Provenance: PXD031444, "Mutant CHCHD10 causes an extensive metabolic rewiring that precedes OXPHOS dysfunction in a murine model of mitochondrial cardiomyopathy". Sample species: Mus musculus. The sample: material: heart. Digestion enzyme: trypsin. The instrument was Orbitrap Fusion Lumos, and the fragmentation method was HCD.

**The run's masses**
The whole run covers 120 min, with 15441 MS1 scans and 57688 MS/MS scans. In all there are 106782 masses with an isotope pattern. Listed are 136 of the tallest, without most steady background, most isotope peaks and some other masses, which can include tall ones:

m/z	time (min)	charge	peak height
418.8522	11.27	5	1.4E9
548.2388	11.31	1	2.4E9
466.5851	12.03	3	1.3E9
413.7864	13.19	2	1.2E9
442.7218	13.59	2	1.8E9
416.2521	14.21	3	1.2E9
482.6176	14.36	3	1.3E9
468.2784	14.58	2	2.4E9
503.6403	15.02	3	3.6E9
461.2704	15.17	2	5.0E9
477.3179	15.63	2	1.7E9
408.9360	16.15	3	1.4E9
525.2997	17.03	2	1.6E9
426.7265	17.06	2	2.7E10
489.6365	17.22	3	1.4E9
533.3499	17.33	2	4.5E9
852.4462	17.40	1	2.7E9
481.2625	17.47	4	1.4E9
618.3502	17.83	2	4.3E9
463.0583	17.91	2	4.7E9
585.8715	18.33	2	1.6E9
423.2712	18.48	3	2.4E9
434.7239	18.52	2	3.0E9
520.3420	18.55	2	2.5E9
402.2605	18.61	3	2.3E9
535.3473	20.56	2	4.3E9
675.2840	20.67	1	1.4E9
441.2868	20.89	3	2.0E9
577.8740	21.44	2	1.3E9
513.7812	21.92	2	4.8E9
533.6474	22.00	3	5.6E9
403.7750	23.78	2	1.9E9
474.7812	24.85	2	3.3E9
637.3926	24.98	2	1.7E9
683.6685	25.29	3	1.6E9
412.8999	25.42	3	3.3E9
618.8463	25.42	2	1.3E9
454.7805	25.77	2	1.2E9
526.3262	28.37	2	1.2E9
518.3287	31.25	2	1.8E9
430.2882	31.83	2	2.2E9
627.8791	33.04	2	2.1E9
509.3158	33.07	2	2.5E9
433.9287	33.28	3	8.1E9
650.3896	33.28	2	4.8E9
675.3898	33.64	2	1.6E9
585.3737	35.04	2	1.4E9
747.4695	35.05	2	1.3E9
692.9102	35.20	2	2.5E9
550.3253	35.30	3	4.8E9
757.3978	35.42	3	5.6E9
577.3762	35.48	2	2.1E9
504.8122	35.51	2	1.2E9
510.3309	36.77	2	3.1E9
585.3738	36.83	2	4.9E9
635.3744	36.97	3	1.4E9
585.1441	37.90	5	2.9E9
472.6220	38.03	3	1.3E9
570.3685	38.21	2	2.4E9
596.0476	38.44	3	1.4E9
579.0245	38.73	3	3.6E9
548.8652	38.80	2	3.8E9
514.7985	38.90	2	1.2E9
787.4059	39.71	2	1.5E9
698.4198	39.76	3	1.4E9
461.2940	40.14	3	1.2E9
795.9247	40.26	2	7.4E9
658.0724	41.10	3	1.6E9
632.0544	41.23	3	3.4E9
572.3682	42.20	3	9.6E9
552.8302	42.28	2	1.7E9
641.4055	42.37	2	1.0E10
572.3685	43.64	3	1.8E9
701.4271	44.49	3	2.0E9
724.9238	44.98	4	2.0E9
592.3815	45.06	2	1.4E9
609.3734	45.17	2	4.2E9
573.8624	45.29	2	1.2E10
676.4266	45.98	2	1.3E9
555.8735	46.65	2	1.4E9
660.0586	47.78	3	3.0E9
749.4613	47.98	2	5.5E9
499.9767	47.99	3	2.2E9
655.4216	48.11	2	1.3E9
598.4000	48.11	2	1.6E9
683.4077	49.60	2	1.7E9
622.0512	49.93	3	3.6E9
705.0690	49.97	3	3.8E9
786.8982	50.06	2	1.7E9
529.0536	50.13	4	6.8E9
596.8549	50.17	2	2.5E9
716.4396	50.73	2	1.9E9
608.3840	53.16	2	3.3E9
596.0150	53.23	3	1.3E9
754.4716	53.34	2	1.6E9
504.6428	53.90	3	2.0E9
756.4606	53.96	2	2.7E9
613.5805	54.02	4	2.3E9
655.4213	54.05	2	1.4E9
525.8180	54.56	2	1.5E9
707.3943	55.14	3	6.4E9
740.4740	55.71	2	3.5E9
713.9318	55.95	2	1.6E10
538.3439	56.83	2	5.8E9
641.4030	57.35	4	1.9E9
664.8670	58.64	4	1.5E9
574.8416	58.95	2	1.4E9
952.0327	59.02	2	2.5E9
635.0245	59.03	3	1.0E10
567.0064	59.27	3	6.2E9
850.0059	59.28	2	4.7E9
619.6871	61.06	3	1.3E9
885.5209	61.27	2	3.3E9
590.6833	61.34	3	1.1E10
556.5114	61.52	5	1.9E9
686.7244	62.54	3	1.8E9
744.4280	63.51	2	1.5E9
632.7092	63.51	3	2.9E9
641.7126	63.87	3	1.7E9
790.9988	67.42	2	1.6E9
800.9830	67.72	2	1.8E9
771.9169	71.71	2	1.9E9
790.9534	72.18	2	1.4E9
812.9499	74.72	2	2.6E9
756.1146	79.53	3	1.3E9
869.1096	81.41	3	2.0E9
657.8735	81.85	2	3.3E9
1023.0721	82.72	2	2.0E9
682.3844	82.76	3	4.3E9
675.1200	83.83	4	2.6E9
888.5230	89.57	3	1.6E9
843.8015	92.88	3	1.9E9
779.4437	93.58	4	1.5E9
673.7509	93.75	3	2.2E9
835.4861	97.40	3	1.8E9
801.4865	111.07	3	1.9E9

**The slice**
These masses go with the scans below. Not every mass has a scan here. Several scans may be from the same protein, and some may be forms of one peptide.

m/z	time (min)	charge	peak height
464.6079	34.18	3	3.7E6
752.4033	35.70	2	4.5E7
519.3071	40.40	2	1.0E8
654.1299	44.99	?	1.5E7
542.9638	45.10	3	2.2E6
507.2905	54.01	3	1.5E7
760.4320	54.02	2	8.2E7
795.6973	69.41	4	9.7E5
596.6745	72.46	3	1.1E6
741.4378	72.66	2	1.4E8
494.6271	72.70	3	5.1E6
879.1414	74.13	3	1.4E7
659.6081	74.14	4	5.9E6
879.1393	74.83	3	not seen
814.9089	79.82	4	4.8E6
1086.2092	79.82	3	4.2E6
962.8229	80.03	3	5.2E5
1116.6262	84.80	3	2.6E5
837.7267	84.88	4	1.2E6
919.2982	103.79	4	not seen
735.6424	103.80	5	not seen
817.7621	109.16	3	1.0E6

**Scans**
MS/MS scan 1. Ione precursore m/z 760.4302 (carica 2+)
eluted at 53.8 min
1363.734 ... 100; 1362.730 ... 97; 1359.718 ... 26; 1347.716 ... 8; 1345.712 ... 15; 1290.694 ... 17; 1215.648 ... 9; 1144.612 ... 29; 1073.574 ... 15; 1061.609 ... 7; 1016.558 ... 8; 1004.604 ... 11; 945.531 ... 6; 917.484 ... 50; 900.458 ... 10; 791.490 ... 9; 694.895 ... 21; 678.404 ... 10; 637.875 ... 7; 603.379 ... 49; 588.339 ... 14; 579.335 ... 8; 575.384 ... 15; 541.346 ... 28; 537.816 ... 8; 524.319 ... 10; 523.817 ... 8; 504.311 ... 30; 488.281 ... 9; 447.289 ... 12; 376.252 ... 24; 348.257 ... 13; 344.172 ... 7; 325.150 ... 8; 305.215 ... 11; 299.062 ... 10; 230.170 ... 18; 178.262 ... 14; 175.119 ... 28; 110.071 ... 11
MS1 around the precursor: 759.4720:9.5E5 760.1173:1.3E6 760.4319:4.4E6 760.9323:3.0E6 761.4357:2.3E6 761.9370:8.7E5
Fragment matches:
175.119  y1 +R
917.484  y8
1016.558  y9 +V
1073.574  y10 +G
1144.612  y11 +A
376.252  b1 +[+304.2071]-A
447.289  b2 +A
504.311  b3 +G
603.379  b4 +V
945.531  b8
344.172  y2-NH3
900.458  y8-NH3
348.257  a1
575.384  a4
305.215  cleaved tag
Proposed peptide: [+304.2071]-AAGVPSASITWR (confidence 99%)
Source protein: Basement membrane-specific heparan sulfate proteoglycan core protein (Hspg2, Q05793)

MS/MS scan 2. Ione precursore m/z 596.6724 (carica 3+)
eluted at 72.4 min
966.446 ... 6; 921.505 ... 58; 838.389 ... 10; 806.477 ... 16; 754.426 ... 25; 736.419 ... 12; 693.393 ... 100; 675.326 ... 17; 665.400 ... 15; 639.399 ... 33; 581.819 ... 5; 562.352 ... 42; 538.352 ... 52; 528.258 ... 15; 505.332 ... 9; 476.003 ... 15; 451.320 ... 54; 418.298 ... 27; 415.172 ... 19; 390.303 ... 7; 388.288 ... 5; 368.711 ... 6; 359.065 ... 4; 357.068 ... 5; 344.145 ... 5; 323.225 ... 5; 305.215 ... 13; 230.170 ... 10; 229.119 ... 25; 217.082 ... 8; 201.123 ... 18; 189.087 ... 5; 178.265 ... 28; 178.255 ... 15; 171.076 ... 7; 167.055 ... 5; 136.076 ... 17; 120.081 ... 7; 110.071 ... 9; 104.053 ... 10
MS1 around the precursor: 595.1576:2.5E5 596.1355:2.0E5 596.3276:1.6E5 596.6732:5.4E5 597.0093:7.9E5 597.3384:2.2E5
Fragment matches:
451.320  y1 +K[+304.2071]
538.352  y2 +S
639.399  y3 +T
754.426  y4 +D
418.298  b1 +[+304.2071]-I
505.332  b2 +S
562.352  b3 +G
693.393  b4 +M
806.477  b5 +I
921.505  b6 +D
736.419  y4-H2O
368.711  y4-H2O 2+
390.303  a1
665.400  a4
171.076  internal-TS-H2O
189.087  internal-TS
201.123  internal-ID-CO
217.082  internal-DT
229.119  internal-ID
344.145  internal-DLD
104.053  imm. M
305.215  cleaved tag
Proposed peptide: [+304.2071]-ISGMIDLDTSK[+304.2071] (confidence 99%)
Source protein: Oxysterol-binding protein-related protein 2 (Osbpl2, Q8BX94)

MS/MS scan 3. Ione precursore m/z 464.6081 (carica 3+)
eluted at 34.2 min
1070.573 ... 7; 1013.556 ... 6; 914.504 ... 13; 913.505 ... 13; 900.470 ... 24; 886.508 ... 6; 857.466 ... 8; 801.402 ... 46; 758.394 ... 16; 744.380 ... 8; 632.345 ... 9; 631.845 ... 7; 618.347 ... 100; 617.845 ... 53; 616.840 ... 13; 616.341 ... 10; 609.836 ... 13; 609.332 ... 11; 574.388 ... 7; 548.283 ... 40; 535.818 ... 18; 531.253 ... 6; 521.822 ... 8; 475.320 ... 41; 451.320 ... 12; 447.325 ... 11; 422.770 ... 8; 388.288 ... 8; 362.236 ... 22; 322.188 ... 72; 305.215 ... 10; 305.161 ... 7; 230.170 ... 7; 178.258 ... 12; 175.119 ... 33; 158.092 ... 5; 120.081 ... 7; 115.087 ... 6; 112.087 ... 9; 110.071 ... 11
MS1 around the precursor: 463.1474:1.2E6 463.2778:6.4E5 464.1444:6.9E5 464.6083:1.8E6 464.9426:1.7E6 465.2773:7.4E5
Fragment matches:
175.119  y1 +R
322.188  y2 +F
548.283  y4 +PE
362.236  b1 +[+304.2071]-G
475.320  b2 +L
574.388  b3 +V
422.770  b6 2+ +GGR
535.818  b8 2+ +PE
158.092  y1-NH3
305.161  y2-NH3
531.253  y4-NH3
744.380  y6-NH3
801.402  y7-NH3
900.470  y8-NH3
1013.556  y9-NH3
447.325  a2
112.087  imm. R-NH3
120.081  imm. F
305.215  cleaved tag
Proposed peptide: [+304.2071]-GLVGGRPEFR (confidence 99%)
Source protein: Basement membrane-specific heparan sulfate proteoglycan core protein (Hspg2, Q05793)

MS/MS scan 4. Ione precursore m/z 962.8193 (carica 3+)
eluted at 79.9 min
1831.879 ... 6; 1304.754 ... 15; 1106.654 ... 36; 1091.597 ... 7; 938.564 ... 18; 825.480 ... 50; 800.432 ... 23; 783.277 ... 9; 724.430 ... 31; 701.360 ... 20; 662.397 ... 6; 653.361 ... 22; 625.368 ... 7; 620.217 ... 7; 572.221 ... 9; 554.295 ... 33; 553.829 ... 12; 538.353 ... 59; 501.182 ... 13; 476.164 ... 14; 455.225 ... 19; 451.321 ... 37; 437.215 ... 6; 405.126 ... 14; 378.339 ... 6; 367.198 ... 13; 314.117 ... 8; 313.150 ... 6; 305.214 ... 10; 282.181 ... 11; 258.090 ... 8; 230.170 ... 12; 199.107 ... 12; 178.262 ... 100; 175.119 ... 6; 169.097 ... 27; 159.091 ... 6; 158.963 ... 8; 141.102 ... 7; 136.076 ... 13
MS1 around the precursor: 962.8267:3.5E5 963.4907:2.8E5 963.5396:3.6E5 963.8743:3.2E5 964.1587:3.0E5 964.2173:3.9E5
Fragment matches:
451.321  y1 +K[+304.2071]
538.353  y2 +S
724.430  y3 +W
825.480  y4 +T
938.564  y5 +I
1106.654  y7 +PA
553.829  y7 2+
1304.754  y9 +PT
554.295  b7
653.361  b8 +V
800.432  b9 +F
625.368  a8
141.102  internal-PA-CO
169.097  internal-PA
199.107  internal-PT
258.090  internal-PC[+57.0215]
282.181  internal-PAI
313.150  internal-PAGS
367.198  internal-PTPA
405.126  internal-PC[+57.0215]M[+15.9949]
455.225  internal-PAGSAA
476.164  internal-PC[+57.0215]M[+15.9949]A
620.217  internal-PC[+57.0215]M[+15.9949]ASG
136.076  imm. Y
159.091  imm. W
305.214  cleaved tag
Proposed peptide: VPAGSAAVFPC[+57.0215]M[+15.9949]ASGYPTPAITWSK[+304.2071] (confidence 80%); or VPAGSAAVFP[+15.9949]C[+57.0215]MASGYPTPAITWSK[+304.2071] (confidence 10%)
Localization is not certain.
Source protein: Basement membrane-specific heparan sulfate proteoglycan core protein (Hspg2, Q05793)

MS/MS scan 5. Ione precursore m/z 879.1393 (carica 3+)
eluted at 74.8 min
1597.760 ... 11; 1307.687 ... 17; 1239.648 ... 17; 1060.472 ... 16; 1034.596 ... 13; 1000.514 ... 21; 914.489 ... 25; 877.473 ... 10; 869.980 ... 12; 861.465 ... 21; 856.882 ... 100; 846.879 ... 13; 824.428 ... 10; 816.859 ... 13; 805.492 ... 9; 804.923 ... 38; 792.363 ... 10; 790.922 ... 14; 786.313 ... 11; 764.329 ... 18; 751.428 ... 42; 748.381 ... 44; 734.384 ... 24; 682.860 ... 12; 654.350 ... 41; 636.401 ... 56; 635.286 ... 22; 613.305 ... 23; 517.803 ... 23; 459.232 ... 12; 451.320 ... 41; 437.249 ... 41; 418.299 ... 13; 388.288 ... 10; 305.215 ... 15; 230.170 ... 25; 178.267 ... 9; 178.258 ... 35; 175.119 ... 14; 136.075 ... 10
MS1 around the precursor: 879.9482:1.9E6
Fragment matches:
451.320  y1 +K[+304.2071]
636.401  y3 +GQ
751.428  y4 +N[+0.9840]
914.489  y5 +Y
418.299  b1 +[+304.2071]-I
1034.596  b6
517.803  b6 2+
1307.687  b9 +SAD
654.350  b9 2+
682.860  b10 2+ +G
748.381  b11 2+ +M
804.923  b12 2+ +L
861.465  b13 2+ +L
1000.514  b15 2+ +YN[+0.9840]
805.492  b4-NH3
136.075  imm. Y
305.215  cleaved tag
Proposed peptide: [+304.2071]-ITFRPDSADGMLLYN[+0.9840]GQK[+304.2071] (confidence 99%)
Source protein: Basement membrane-specific heparan sulfate proteoglycan core protein (Hspg2, Q05793)

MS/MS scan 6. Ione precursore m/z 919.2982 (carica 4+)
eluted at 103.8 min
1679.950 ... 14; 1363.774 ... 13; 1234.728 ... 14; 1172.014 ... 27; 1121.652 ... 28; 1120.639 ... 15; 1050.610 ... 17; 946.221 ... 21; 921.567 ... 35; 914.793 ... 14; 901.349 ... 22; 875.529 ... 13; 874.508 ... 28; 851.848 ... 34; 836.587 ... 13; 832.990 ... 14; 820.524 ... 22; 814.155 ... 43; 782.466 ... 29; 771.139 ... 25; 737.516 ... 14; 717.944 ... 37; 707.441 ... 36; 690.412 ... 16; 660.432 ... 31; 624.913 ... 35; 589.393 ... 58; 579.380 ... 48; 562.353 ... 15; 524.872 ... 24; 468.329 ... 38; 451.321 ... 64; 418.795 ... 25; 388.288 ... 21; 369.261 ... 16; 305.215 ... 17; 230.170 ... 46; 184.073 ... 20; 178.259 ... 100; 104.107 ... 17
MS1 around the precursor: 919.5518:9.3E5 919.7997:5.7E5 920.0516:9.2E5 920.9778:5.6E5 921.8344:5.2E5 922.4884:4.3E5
Fragment matches:
451.321  y1 +K[+304.2071]
579.380  y2 +Q
707.441  y3 +Q
820.524  y4 +L
921.567  y5 +T
1050.610  y6 +E
1121.652  y7 +A
1234.728  y8 +L
1363.774  y9 +E
737.516  b1 +[+304.2071]-K[+304.2071]
369.261  b1 2+
836.587  b2 +V
418.795  b2 2+
468.329  b3 2+ +V
524.872  b4 2+ +L
589.393  b5 2+ +E
624.913  b6 2+ +A
660.432  b7 2+ +A
717.944  b8 2+ +D
782.466  b9 2+ +E
832.990  b10 2+ +T
771.139  b13 3+ +TLK[+304.2071]
814.155  b14 3+ +E
851.848  b15 3+ +L
875.529  b16 3+ +A
562.353  y2-NH3
690.412  y3-NH3
874.508  b11-H2O 2+
914.793  precursor-H2O 4+
305.215  cleaved tag
Proposed peptide: [+304.2071]-K[+304.2071]VVLEAADETTLK[+304.2071]ELAETLQQK[+304.2071] (confidence 99%)
Source protein: Putative peptidyl-tRNA hydrolase PTRHD1 (Ptrhd1, D3Z4S3)

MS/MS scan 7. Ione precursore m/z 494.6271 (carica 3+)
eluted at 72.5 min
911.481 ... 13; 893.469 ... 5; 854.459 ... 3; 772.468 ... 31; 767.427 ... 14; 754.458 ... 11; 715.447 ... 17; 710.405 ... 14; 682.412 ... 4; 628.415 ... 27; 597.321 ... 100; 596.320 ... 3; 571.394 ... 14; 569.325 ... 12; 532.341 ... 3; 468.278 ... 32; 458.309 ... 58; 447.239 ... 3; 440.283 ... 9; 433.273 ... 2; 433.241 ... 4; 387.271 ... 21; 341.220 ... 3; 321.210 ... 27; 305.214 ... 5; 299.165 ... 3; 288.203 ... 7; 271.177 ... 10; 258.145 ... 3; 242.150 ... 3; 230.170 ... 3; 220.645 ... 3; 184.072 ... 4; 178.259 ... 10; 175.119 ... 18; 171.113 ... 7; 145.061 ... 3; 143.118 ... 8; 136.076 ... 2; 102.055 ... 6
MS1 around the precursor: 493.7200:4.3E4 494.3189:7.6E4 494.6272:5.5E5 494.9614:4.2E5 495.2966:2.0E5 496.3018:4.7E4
Fragment matches:
175.119  y1 +R
288.203  y2 +L
387.271  y3 +V
458.309  y4 +A
571.394  y5 +L
628.415  y6 +G
715.447  y7 +S
772.468  y8 +G
468.278  b1 +[+304.2071]-Y
597.321  b2 +E
710.405  b3 +L
767.427  b4 +G
854.459  b5 +S
911.481  b6 +G
271.177  y2-NH3
754.458  y8-H2O
893.469  b6-H2O
440.283  a1
569.325  a2
682.412  a3
143.118  internal-LG-CO
145.061  internal-GS
171.113  internal-LG
242.150  internal-GLA
258.145  internal-LGS
341.220  internal-GLAV
102.055  imm. E
136.076  imm. Y
305.214  cleaved tag
Proposed peptide: [+304.2071]-YELGSGLAVLR (confidence 99%)
Source protein: Basement membrane-specific heparan sulfate proteoglycan core protein (Hspg2, Q05793)

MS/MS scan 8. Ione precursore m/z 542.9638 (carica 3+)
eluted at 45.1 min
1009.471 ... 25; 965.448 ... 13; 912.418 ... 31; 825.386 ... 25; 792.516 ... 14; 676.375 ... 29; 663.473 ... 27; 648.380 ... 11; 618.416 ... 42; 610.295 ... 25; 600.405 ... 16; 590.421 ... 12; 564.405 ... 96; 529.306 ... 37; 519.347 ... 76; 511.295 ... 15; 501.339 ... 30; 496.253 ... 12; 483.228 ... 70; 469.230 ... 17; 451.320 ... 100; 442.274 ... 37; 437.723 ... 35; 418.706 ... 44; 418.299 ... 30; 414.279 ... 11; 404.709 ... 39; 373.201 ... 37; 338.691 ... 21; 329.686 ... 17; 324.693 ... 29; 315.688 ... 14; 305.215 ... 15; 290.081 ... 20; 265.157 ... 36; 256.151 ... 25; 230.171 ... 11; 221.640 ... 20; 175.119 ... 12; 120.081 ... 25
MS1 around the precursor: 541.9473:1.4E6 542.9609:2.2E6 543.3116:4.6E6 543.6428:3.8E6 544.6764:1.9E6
Fragment matches:
175.119  y1 +R
496.253  y4 +SSF
610.295  y5 +N
825.386  y7 +SQ
912.418  y8 +S
1009.471  y9 +P
418.299  b1 +[+304.2071]-L
519.347  b2 +T
618.416  b3 +V
501.339  b2-H2O
600.405  b3-H2O
590.421  a3
120.081  imm. F
305.215  cleaved tag
Proposed peptide: [+304.2071]-LTVPSSQNSSFR (confidence 99%)
Source protein: Basement membrane-specific heparan sulfate proteoglycan core protein (Hspg2, Q05793)
Another precursor seems to contribute: [+304.2071]-HSFC[+57.0215]EVLK[+304.2071], charge 3, m/z 543.31; its peaks: y1 451.320, b2 529.306, y2 564.405, y3 663.473, b3 676.375, y4 792.516, b5 965.448

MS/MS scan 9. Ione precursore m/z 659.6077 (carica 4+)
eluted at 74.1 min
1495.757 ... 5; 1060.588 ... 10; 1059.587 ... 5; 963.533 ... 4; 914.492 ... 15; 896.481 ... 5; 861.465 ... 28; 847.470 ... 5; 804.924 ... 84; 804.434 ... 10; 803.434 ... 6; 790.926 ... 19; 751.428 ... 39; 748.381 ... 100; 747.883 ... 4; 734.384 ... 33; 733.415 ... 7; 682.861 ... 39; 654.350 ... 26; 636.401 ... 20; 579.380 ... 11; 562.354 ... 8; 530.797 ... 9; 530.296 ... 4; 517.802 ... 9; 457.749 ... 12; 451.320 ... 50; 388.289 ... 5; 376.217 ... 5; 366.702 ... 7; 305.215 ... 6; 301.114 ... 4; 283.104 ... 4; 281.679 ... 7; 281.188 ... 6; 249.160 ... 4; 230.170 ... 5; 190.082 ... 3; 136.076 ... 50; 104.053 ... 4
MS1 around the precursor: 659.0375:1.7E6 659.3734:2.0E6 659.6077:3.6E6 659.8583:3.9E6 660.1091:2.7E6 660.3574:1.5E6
The same neutral mass as scan 5, at another charge. Recurring here: scan 5's b10 2+, b11 2+, b12 2+, b13 2+, y1, y3, y4 and y5.
Fragment matches:
451.320  y1 +K[+304.2071]
579.380  y2 +Q
636.401  y3 +G
751.428  y4 +N[+0.9840]
376.217  y4 2+
914.492  y5 +Y
457.749  y5 2+
517.802  b6 2+
654.350  b9 2+ +SAD
682.861  b10 2+ +G
1495.757  b11 +M
748.381  b11 2+
804.924  b12 2+ +L
861.465  b13 2+ +L
562.354  y2-NH3
281.679  y2-NH3 2+
733.415  y4-H2O
301.114  internal-N[+0.9840]GQ
104.053  imm. M
136.076  imm. Y
305.215  cleaved tag
Proposed peptide: [+304.2071]-ITFRPDSADGMLLYN[+0.9840]GQK[+304.2071] (confidence 99%)
Source protein: Basement membrane-specific heparan sulfate proteoglycan core protein (Hspg2, Q05793)

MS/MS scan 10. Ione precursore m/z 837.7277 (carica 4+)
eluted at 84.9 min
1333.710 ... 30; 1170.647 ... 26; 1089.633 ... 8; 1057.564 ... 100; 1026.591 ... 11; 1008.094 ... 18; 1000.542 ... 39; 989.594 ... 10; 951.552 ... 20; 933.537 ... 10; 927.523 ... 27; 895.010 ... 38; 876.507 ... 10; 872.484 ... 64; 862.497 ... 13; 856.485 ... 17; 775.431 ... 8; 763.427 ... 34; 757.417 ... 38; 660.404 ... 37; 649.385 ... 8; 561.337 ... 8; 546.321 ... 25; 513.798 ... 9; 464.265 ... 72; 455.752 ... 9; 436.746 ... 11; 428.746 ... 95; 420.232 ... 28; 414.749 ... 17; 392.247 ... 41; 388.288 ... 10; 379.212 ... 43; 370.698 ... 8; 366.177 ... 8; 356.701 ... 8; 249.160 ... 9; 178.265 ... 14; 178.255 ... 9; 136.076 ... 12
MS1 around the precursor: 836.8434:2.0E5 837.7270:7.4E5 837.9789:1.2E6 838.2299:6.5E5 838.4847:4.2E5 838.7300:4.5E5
Fragment matches:
561.337  y5
660.404  y6 +V
775.431  y7 +D
872.484  y8 +P
436.746  y8 2+
1000.542  y10 +GA
1057.564  y11 +G
1170.647  y12 +I
1333.710  y13 +Y
392.247  b1 +[+304.2071]-S
546.321  b3 +PG
757.417  b5 +PN
856.485  b6 +V
927.523  b7 +A
1026.591  b8 +V
895.010  b12 2+
951.552  b13 2+ +I
1008.094  b14 2+ +I
1089.633  b15 2+ +Y
379.212  y7-H2O 2+
366.177  internal-PGPN
649.385  internal-TK[+304.2071]D
763.427  internal-NTK[+304.2071]D
136.076  imm. Y
Proposed peptide: [+304.2071]-SPGPNVAVNTK[+304.2071]DIIYIGGAPDVATLTR (confidence 99%)
Source protein: Basement membrane-specific heparan sulfate proteoglycan core protein (Hspg2, Q05793)

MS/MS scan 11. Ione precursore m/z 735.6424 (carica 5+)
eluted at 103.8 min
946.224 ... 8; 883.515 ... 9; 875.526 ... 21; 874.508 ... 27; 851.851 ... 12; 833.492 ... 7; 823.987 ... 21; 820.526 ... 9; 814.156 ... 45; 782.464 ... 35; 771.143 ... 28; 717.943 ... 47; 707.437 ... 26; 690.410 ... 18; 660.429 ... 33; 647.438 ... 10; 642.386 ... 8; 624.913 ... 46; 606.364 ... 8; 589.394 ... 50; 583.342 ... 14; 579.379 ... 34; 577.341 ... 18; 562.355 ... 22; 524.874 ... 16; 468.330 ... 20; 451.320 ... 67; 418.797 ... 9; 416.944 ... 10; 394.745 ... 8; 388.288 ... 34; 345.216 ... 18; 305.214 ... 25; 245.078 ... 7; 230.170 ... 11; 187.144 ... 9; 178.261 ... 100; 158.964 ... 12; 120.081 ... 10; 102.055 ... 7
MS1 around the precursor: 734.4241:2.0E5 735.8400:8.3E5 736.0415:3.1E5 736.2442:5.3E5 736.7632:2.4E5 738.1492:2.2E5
Same neutral mass as scan 6, at another charge and at about the same time. Shared peaks include scan 6's b13 3+, b14 3+, b15 3+, b16 3+, y1, y2, y3 and y4.
Fragment matches:
451.320  y1 +K[+304.2071]
579.379  y2 +Q
707.437  y3 +Q
820.526  y4 +L
418.797  b2 2+ +[+304.2071]-K[+304.2071]V
468.330  b3 2+ +V
524.874  b4 2+ +L
589.394  b5 2+ +E
624.913  b6 2+ +A
660.429  b7 2+ +A
717.943  b8 2+ +D
782.464  b9 2+ +E
883.515  b11 2+ +TT
771.143  b13 3+ +LK[+304.2071]
814.156  b14 3+ +E
851.851  b15 3+ +L
875.526  b16 3+ +A
562.355  y2-NH3
690.410  y3-NH3
823.987  b10-H2O 2+
874.508  b11-H2O 2+
245.078  internal-DE
647.438  internal-TLK[+304.2071]
102.055  imm. E
305.214  cleaved tag
Proposed peptide: [+304.2071]-K[+304.2071]VVLEAADETTLK[+304.2071]ELAETLQQK[+304.2071] (confidence 99%)
Source protein: Putative peptidyl-tRNA hydrolase PTRHD1 (Ptrhd1, D3Z4S3)

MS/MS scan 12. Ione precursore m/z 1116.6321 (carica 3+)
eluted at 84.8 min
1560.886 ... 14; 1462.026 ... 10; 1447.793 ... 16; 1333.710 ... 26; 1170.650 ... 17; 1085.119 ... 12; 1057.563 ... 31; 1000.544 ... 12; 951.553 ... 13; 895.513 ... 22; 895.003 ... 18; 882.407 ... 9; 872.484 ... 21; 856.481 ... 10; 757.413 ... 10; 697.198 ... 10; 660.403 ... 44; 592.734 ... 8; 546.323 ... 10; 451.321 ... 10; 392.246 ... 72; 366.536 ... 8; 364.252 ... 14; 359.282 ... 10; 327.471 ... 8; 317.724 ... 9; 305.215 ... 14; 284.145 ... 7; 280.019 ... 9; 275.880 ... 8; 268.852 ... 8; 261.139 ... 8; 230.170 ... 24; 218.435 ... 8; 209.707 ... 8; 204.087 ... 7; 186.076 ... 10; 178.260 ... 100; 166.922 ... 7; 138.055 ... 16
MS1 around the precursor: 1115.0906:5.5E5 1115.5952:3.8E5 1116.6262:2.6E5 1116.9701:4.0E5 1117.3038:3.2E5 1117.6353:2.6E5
The same neutral mass as scan 10, at another charge and at about the same time. The peaks in common include scan 10's b12 2+, b13 2+, y6, y8, y10, y11, y12 and y13.
Fragment matches:
660.403  y6
872.484  y8 +PD
1000.544  y10 +GA
1057.563  y11 +G
1170.650  y12 +I
1333.710  y13 +Y
392.246  b1 +[+304.2071]-S
546.323  b3 +PG
757.413  b5 +PN
856.481  b6 +V
895.003  b12 2+
951.553  b13 2+ +I
364.252  a1
305.215  cleaved tag
895.513  b12 2+ M+1
Proposed peptide: [+304.2071]-SPGPNVAVNTK[+304.2071]DIIYIGGAPDVATLTR (confidence 90%)
Source protein: Basement membrane-specific heparan sulfate proteoglycan core protein (Hspg2, Q05793)

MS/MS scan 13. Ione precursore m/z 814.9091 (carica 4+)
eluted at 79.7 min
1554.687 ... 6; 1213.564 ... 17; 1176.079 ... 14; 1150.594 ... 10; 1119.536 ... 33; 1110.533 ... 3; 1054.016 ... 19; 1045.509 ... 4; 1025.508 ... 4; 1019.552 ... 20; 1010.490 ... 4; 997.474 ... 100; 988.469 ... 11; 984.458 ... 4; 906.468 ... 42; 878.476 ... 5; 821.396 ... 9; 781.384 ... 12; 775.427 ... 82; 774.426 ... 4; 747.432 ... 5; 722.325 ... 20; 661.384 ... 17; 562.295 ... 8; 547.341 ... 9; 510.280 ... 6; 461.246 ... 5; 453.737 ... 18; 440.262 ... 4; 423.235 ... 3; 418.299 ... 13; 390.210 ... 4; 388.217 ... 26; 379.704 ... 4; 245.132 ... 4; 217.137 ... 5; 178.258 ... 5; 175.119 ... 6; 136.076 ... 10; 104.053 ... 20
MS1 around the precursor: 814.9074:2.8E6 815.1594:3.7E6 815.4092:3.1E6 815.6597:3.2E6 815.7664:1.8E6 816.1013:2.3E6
Fragment matches:
175.119  y1 +R
390.210  y3 +TN
461.246  y4 +A
562.295  y5 +T
722.325  y6 +C[+57.0215]
821.396  y7 +V
984.458  y8 +Y
1213.564  y11 +AGT
1554.687  y14 +PED
997.474  y18 2+
1054.016  y19 2+ +L
1119.536  y20 2+ +M
1176.079  y21 2+ +L
418.299  b1 +[+304.2071]-L
547.341  b2 +E
661.384  b3 +N
775.427  b4 +N
906.468  b5 +M
1019.552  b6 +L
1150.594  b7 +M
988.469  y18-H2O 2+
1045.509  y19-NH3 2+
1110.533  y20-H2O 2+
747.432  a4
878.476  a5
217.137  internal-ML-CO
245.132  internal-ML
440.262  internal-PSVR
104.053  imm. M
136.076  imm. Y
Proposed peptide: [+304.2071]-LENNMLMLPSVRPEDAGTYVC[+57.0215]TATNR (confidence 99%)
Source protein: Basement membrane-specific heparan sulfate proteoglycan core protein (Hspg2, Q05793)

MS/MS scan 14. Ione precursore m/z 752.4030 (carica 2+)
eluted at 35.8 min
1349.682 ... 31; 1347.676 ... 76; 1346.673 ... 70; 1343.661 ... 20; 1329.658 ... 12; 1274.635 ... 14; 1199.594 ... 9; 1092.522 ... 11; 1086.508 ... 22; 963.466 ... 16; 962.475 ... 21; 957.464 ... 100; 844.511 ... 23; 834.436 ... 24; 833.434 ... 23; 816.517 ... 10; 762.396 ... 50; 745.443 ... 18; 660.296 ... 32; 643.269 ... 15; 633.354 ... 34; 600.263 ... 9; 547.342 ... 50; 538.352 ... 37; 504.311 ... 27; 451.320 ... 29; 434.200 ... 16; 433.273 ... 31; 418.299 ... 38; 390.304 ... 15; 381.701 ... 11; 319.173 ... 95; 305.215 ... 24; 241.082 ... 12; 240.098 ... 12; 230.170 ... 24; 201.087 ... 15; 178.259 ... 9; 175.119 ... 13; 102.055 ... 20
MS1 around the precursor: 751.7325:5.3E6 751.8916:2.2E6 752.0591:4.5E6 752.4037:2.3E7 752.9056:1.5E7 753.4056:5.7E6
Fragment matches:
175.119  y1 +R
319.173  y3 +SG
434.200  y4 +D
660.296  y6 +PE
957.464  y9 +PTV
1086.508  y10 +E
418.299  b1 +[+304.2071]-L
547.342  b2 +E
745.443  b4 +PT
844.511  b5 +V
643.269  y6-NH3
390.304  a1
816.517  a5
102.055  imm. E
305.215  cleaved tag
Proposed peptide: [+304.2071]-LEPTVPEDSGR (confidence 99%)
Source protein: Basement membrane-specific heparan sulfate proteoglycan core protein (Hspg2, Q05793)

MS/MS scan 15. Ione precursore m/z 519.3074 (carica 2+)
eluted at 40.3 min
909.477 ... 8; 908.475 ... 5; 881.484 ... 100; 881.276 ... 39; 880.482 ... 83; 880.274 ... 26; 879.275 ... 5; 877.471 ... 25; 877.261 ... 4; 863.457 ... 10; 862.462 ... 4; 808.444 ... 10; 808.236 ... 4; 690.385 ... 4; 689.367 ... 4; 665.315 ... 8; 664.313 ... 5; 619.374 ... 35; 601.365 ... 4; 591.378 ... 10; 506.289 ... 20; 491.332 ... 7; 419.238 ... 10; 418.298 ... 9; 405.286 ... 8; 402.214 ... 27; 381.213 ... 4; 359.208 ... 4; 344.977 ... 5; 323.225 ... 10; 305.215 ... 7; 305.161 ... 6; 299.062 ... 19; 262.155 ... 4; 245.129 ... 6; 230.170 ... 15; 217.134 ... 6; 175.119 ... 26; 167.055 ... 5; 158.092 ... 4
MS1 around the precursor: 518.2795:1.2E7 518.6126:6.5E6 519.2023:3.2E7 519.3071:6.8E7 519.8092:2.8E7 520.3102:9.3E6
Fragment matches:
175.119  y1 +R
419.238  y3 +PF
506.289  b3 +[+304.2071]-GGS
619.374  b4 +L
158.092  y1-NH3
305.161  y2-NH3
402.214  y3-NH3
601.365  b4-H2O
591.378  a4
305.215  cleaved tag
Proposed peptide: [+304.2071]-GGSLPFR (confidence 95%)
Source protein: Basement membrane-specific heparan sulfate proteoglycan core protein (Hspg2, Q05793)

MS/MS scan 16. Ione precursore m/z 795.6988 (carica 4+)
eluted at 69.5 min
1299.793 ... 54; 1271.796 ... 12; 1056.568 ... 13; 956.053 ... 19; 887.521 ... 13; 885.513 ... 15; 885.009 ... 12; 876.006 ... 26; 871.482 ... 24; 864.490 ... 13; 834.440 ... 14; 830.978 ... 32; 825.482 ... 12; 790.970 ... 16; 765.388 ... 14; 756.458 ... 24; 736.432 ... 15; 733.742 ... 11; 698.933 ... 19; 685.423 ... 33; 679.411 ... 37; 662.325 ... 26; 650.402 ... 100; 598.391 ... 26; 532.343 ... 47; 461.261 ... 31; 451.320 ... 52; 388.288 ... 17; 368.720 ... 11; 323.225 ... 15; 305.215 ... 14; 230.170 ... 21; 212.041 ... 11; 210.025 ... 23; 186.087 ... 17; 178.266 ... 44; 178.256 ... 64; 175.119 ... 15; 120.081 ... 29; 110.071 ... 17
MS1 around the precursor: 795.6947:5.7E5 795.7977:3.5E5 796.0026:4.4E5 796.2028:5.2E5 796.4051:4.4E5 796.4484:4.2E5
Fragment matches:
451.320  y1 +K[+304.2071]
598.391  y2 +F
685.423  y3 +S
756.458  y4 +A
871.482  y5 +D
1056.568  y7 +GQ
1299.793  b9
650.402  b9 2+
698.933  b10 2+ +P
790.970  b12 2+ +PS
885.009  b14 2+ +ST
825.482  b13-H2O 2+
876.006  b14-H2O 2+
1271.796  a9
186.087  internal-QG
120.081  imm. F
305.215  cleaved tag
885.513  b14 2+ M+1
Proposed peptide: [+304.2071]-LRSPVISIEPPSSTVQQGQDASFK[+304.2071] (confidence 90%)
Source protein: Basement membrane-specific heparan sulfate proteoglycan core protein (Hspg2, Q05793)

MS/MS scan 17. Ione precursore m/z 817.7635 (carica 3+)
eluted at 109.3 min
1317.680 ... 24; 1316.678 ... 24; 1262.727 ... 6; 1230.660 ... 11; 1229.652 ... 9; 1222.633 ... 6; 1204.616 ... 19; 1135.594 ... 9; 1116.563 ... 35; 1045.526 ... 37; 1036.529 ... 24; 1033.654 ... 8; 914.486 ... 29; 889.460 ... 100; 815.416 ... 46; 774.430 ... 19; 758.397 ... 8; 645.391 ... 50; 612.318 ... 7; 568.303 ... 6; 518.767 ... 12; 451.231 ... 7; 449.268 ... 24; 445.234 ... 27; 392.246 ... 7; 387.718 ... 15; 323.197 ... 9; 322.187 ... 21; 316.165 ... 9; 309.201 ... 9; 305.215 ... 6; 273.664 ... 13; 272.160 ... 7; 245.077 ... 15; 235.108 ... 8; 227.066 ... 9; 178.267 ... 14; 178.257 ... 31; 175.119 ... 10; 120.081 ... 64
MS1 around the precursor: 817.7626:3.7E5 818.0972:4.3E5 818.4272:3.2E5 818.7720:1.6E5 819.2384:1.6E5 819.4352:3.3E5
Fragment matches:
175.119  y1 +R
322.187  y2 +F
451.231  y3 +E
758.397  y6 +GHL
815.416  y7 +G
914.486  y8 +V
1045.526  y9 +M
1116.563  y10 +A
1229.652  y11 +L
1316.678  y12 +S
392.246  b1 +[+304.2071]-S
449.268  b2 +G
645.391  b4 +PV
774.430  b5 +E
889.460  b6 +D
1036.529  b7 +F
1135.594  b8 +V
1222.633  b9 +S
1204.616  b9-H2O
227.066  internal-ED-H2O
245.077  internal-ED
272.160  internal-SLA
120.081  imm. F
305.215  cleaved tag
1230.660  y11 M+1
1317.680  y12 M+1
Proposed peptide: [+304.2071]-SGPVEDFVSLAMVGGHLEFR (confidence 99%)
Source protein: Basement membrane-specific heparan sulfate proteoglycan core protein (Hspg2, Q05793)

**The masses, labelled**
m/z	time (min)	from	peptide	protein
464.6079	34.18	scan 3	[+304.2071]-GLVGGRPEFR	Hspg2
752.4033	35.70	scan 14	[+304.2071]-LEPTVPEDSGR	Hspg2
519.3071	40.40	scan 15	[+304.2071]-GGSLPFR	Hspg2
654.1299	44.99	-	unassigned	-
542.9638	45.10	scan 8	[+304.2071]-LTVPSSQNSSFR	Hspg2
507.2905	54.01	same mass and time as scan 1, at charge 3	[+304.2071]-AAGVPSASITWR	Hspg2
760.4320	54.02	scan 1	[+304.2071]-AAGVPSASITWR	Hspg2
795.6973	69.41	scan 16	[+304.2071]-LRSPVISIEPPSSTVQQGQDASFK[+304.2071]	Hspg2
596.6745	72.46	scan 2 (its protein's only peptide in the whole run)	[+304.2071]-ISGMIDLDTSK[+304.2071]	Osbpl2 (rests on one peptide)
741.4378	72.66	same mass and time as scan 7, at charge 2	[+304.2071]-YELGSGLAVLR	Hspg2
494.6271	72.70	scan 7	[+304.2071]-YELGSGLAVLR	Hspg2
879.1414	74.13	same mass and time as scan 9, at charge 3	[+304.2071]-ITFRPDSADGMLLYN[+0.9840]GQK[+304.2071]	Hspg2
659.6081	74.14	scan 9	[+304.2071]-ITFRPDSADGMLLYN[+0.9840]GQK[+304.2071]	Hspg2
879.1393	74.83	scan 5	[+304.2071]-ITFRPDSADGMLLYN[+0.9840]GQK[+304.2071]	Hspg2
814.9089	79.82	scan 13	[+304.2071]-LENNMLMLPSVRPEDAGTYVC[+57.0215]TATNR	Hspg2
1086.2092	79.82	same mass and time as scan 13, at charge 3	[+304.2071]-LENNMLMLPSVRPEDAGTYVC[+57.0215]TATNR	Hspg2
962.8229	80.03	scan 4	VPAGSAAVFPC[+57.0215]M[+15.9949]ASGYPTPAITWSK[+304.2071] (site uncertain)	Hspg2
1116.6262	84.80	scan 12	[+304.2071]-SPGPNVAVNTK[+304.2071]DIIYIGGAPDVATLTR	Hspg2
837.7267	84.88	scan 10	[+304.2071]-SPGPNVAVNTK[+304.2071]DIIYIGGAPDVATLTR	Hspg2
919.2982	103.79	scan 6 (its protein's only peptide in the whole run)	[+304.2071]-K[+304.2071]VVLEAADETTLK[+304.2071]ELAETLQQK[+304.2071]	Ptrhd1 (rests on one peptide)
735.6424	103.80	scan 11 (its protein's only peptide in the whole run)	[+304.2071]-K[+304.2071]VVLEAADETTLK[+304.2071]ELAETLQQK[+304.2071]	Ptrhd1 (rests on one peptide)
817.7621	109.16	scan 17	[+304.2071]-SGPVEDFVSLAMVGGHLEFR	Hspg2

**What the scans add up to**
- Scans 1, 3, 4, 5, 7, 8, 9, 10, 12, 13, 14, 15, 16 and 17: 12 peptides of Basement membrane-specific heparan sulfate proteoglycan core protein (Hspg2, Q05793). These scans cover residues 1978-1989, 1992-1998, 2329-2364, 2673-2683, 2907-2931, 2942-2967, 3011-3028, 3045-3054, 3290-3320 and 3635-3661 of its 3707 residues.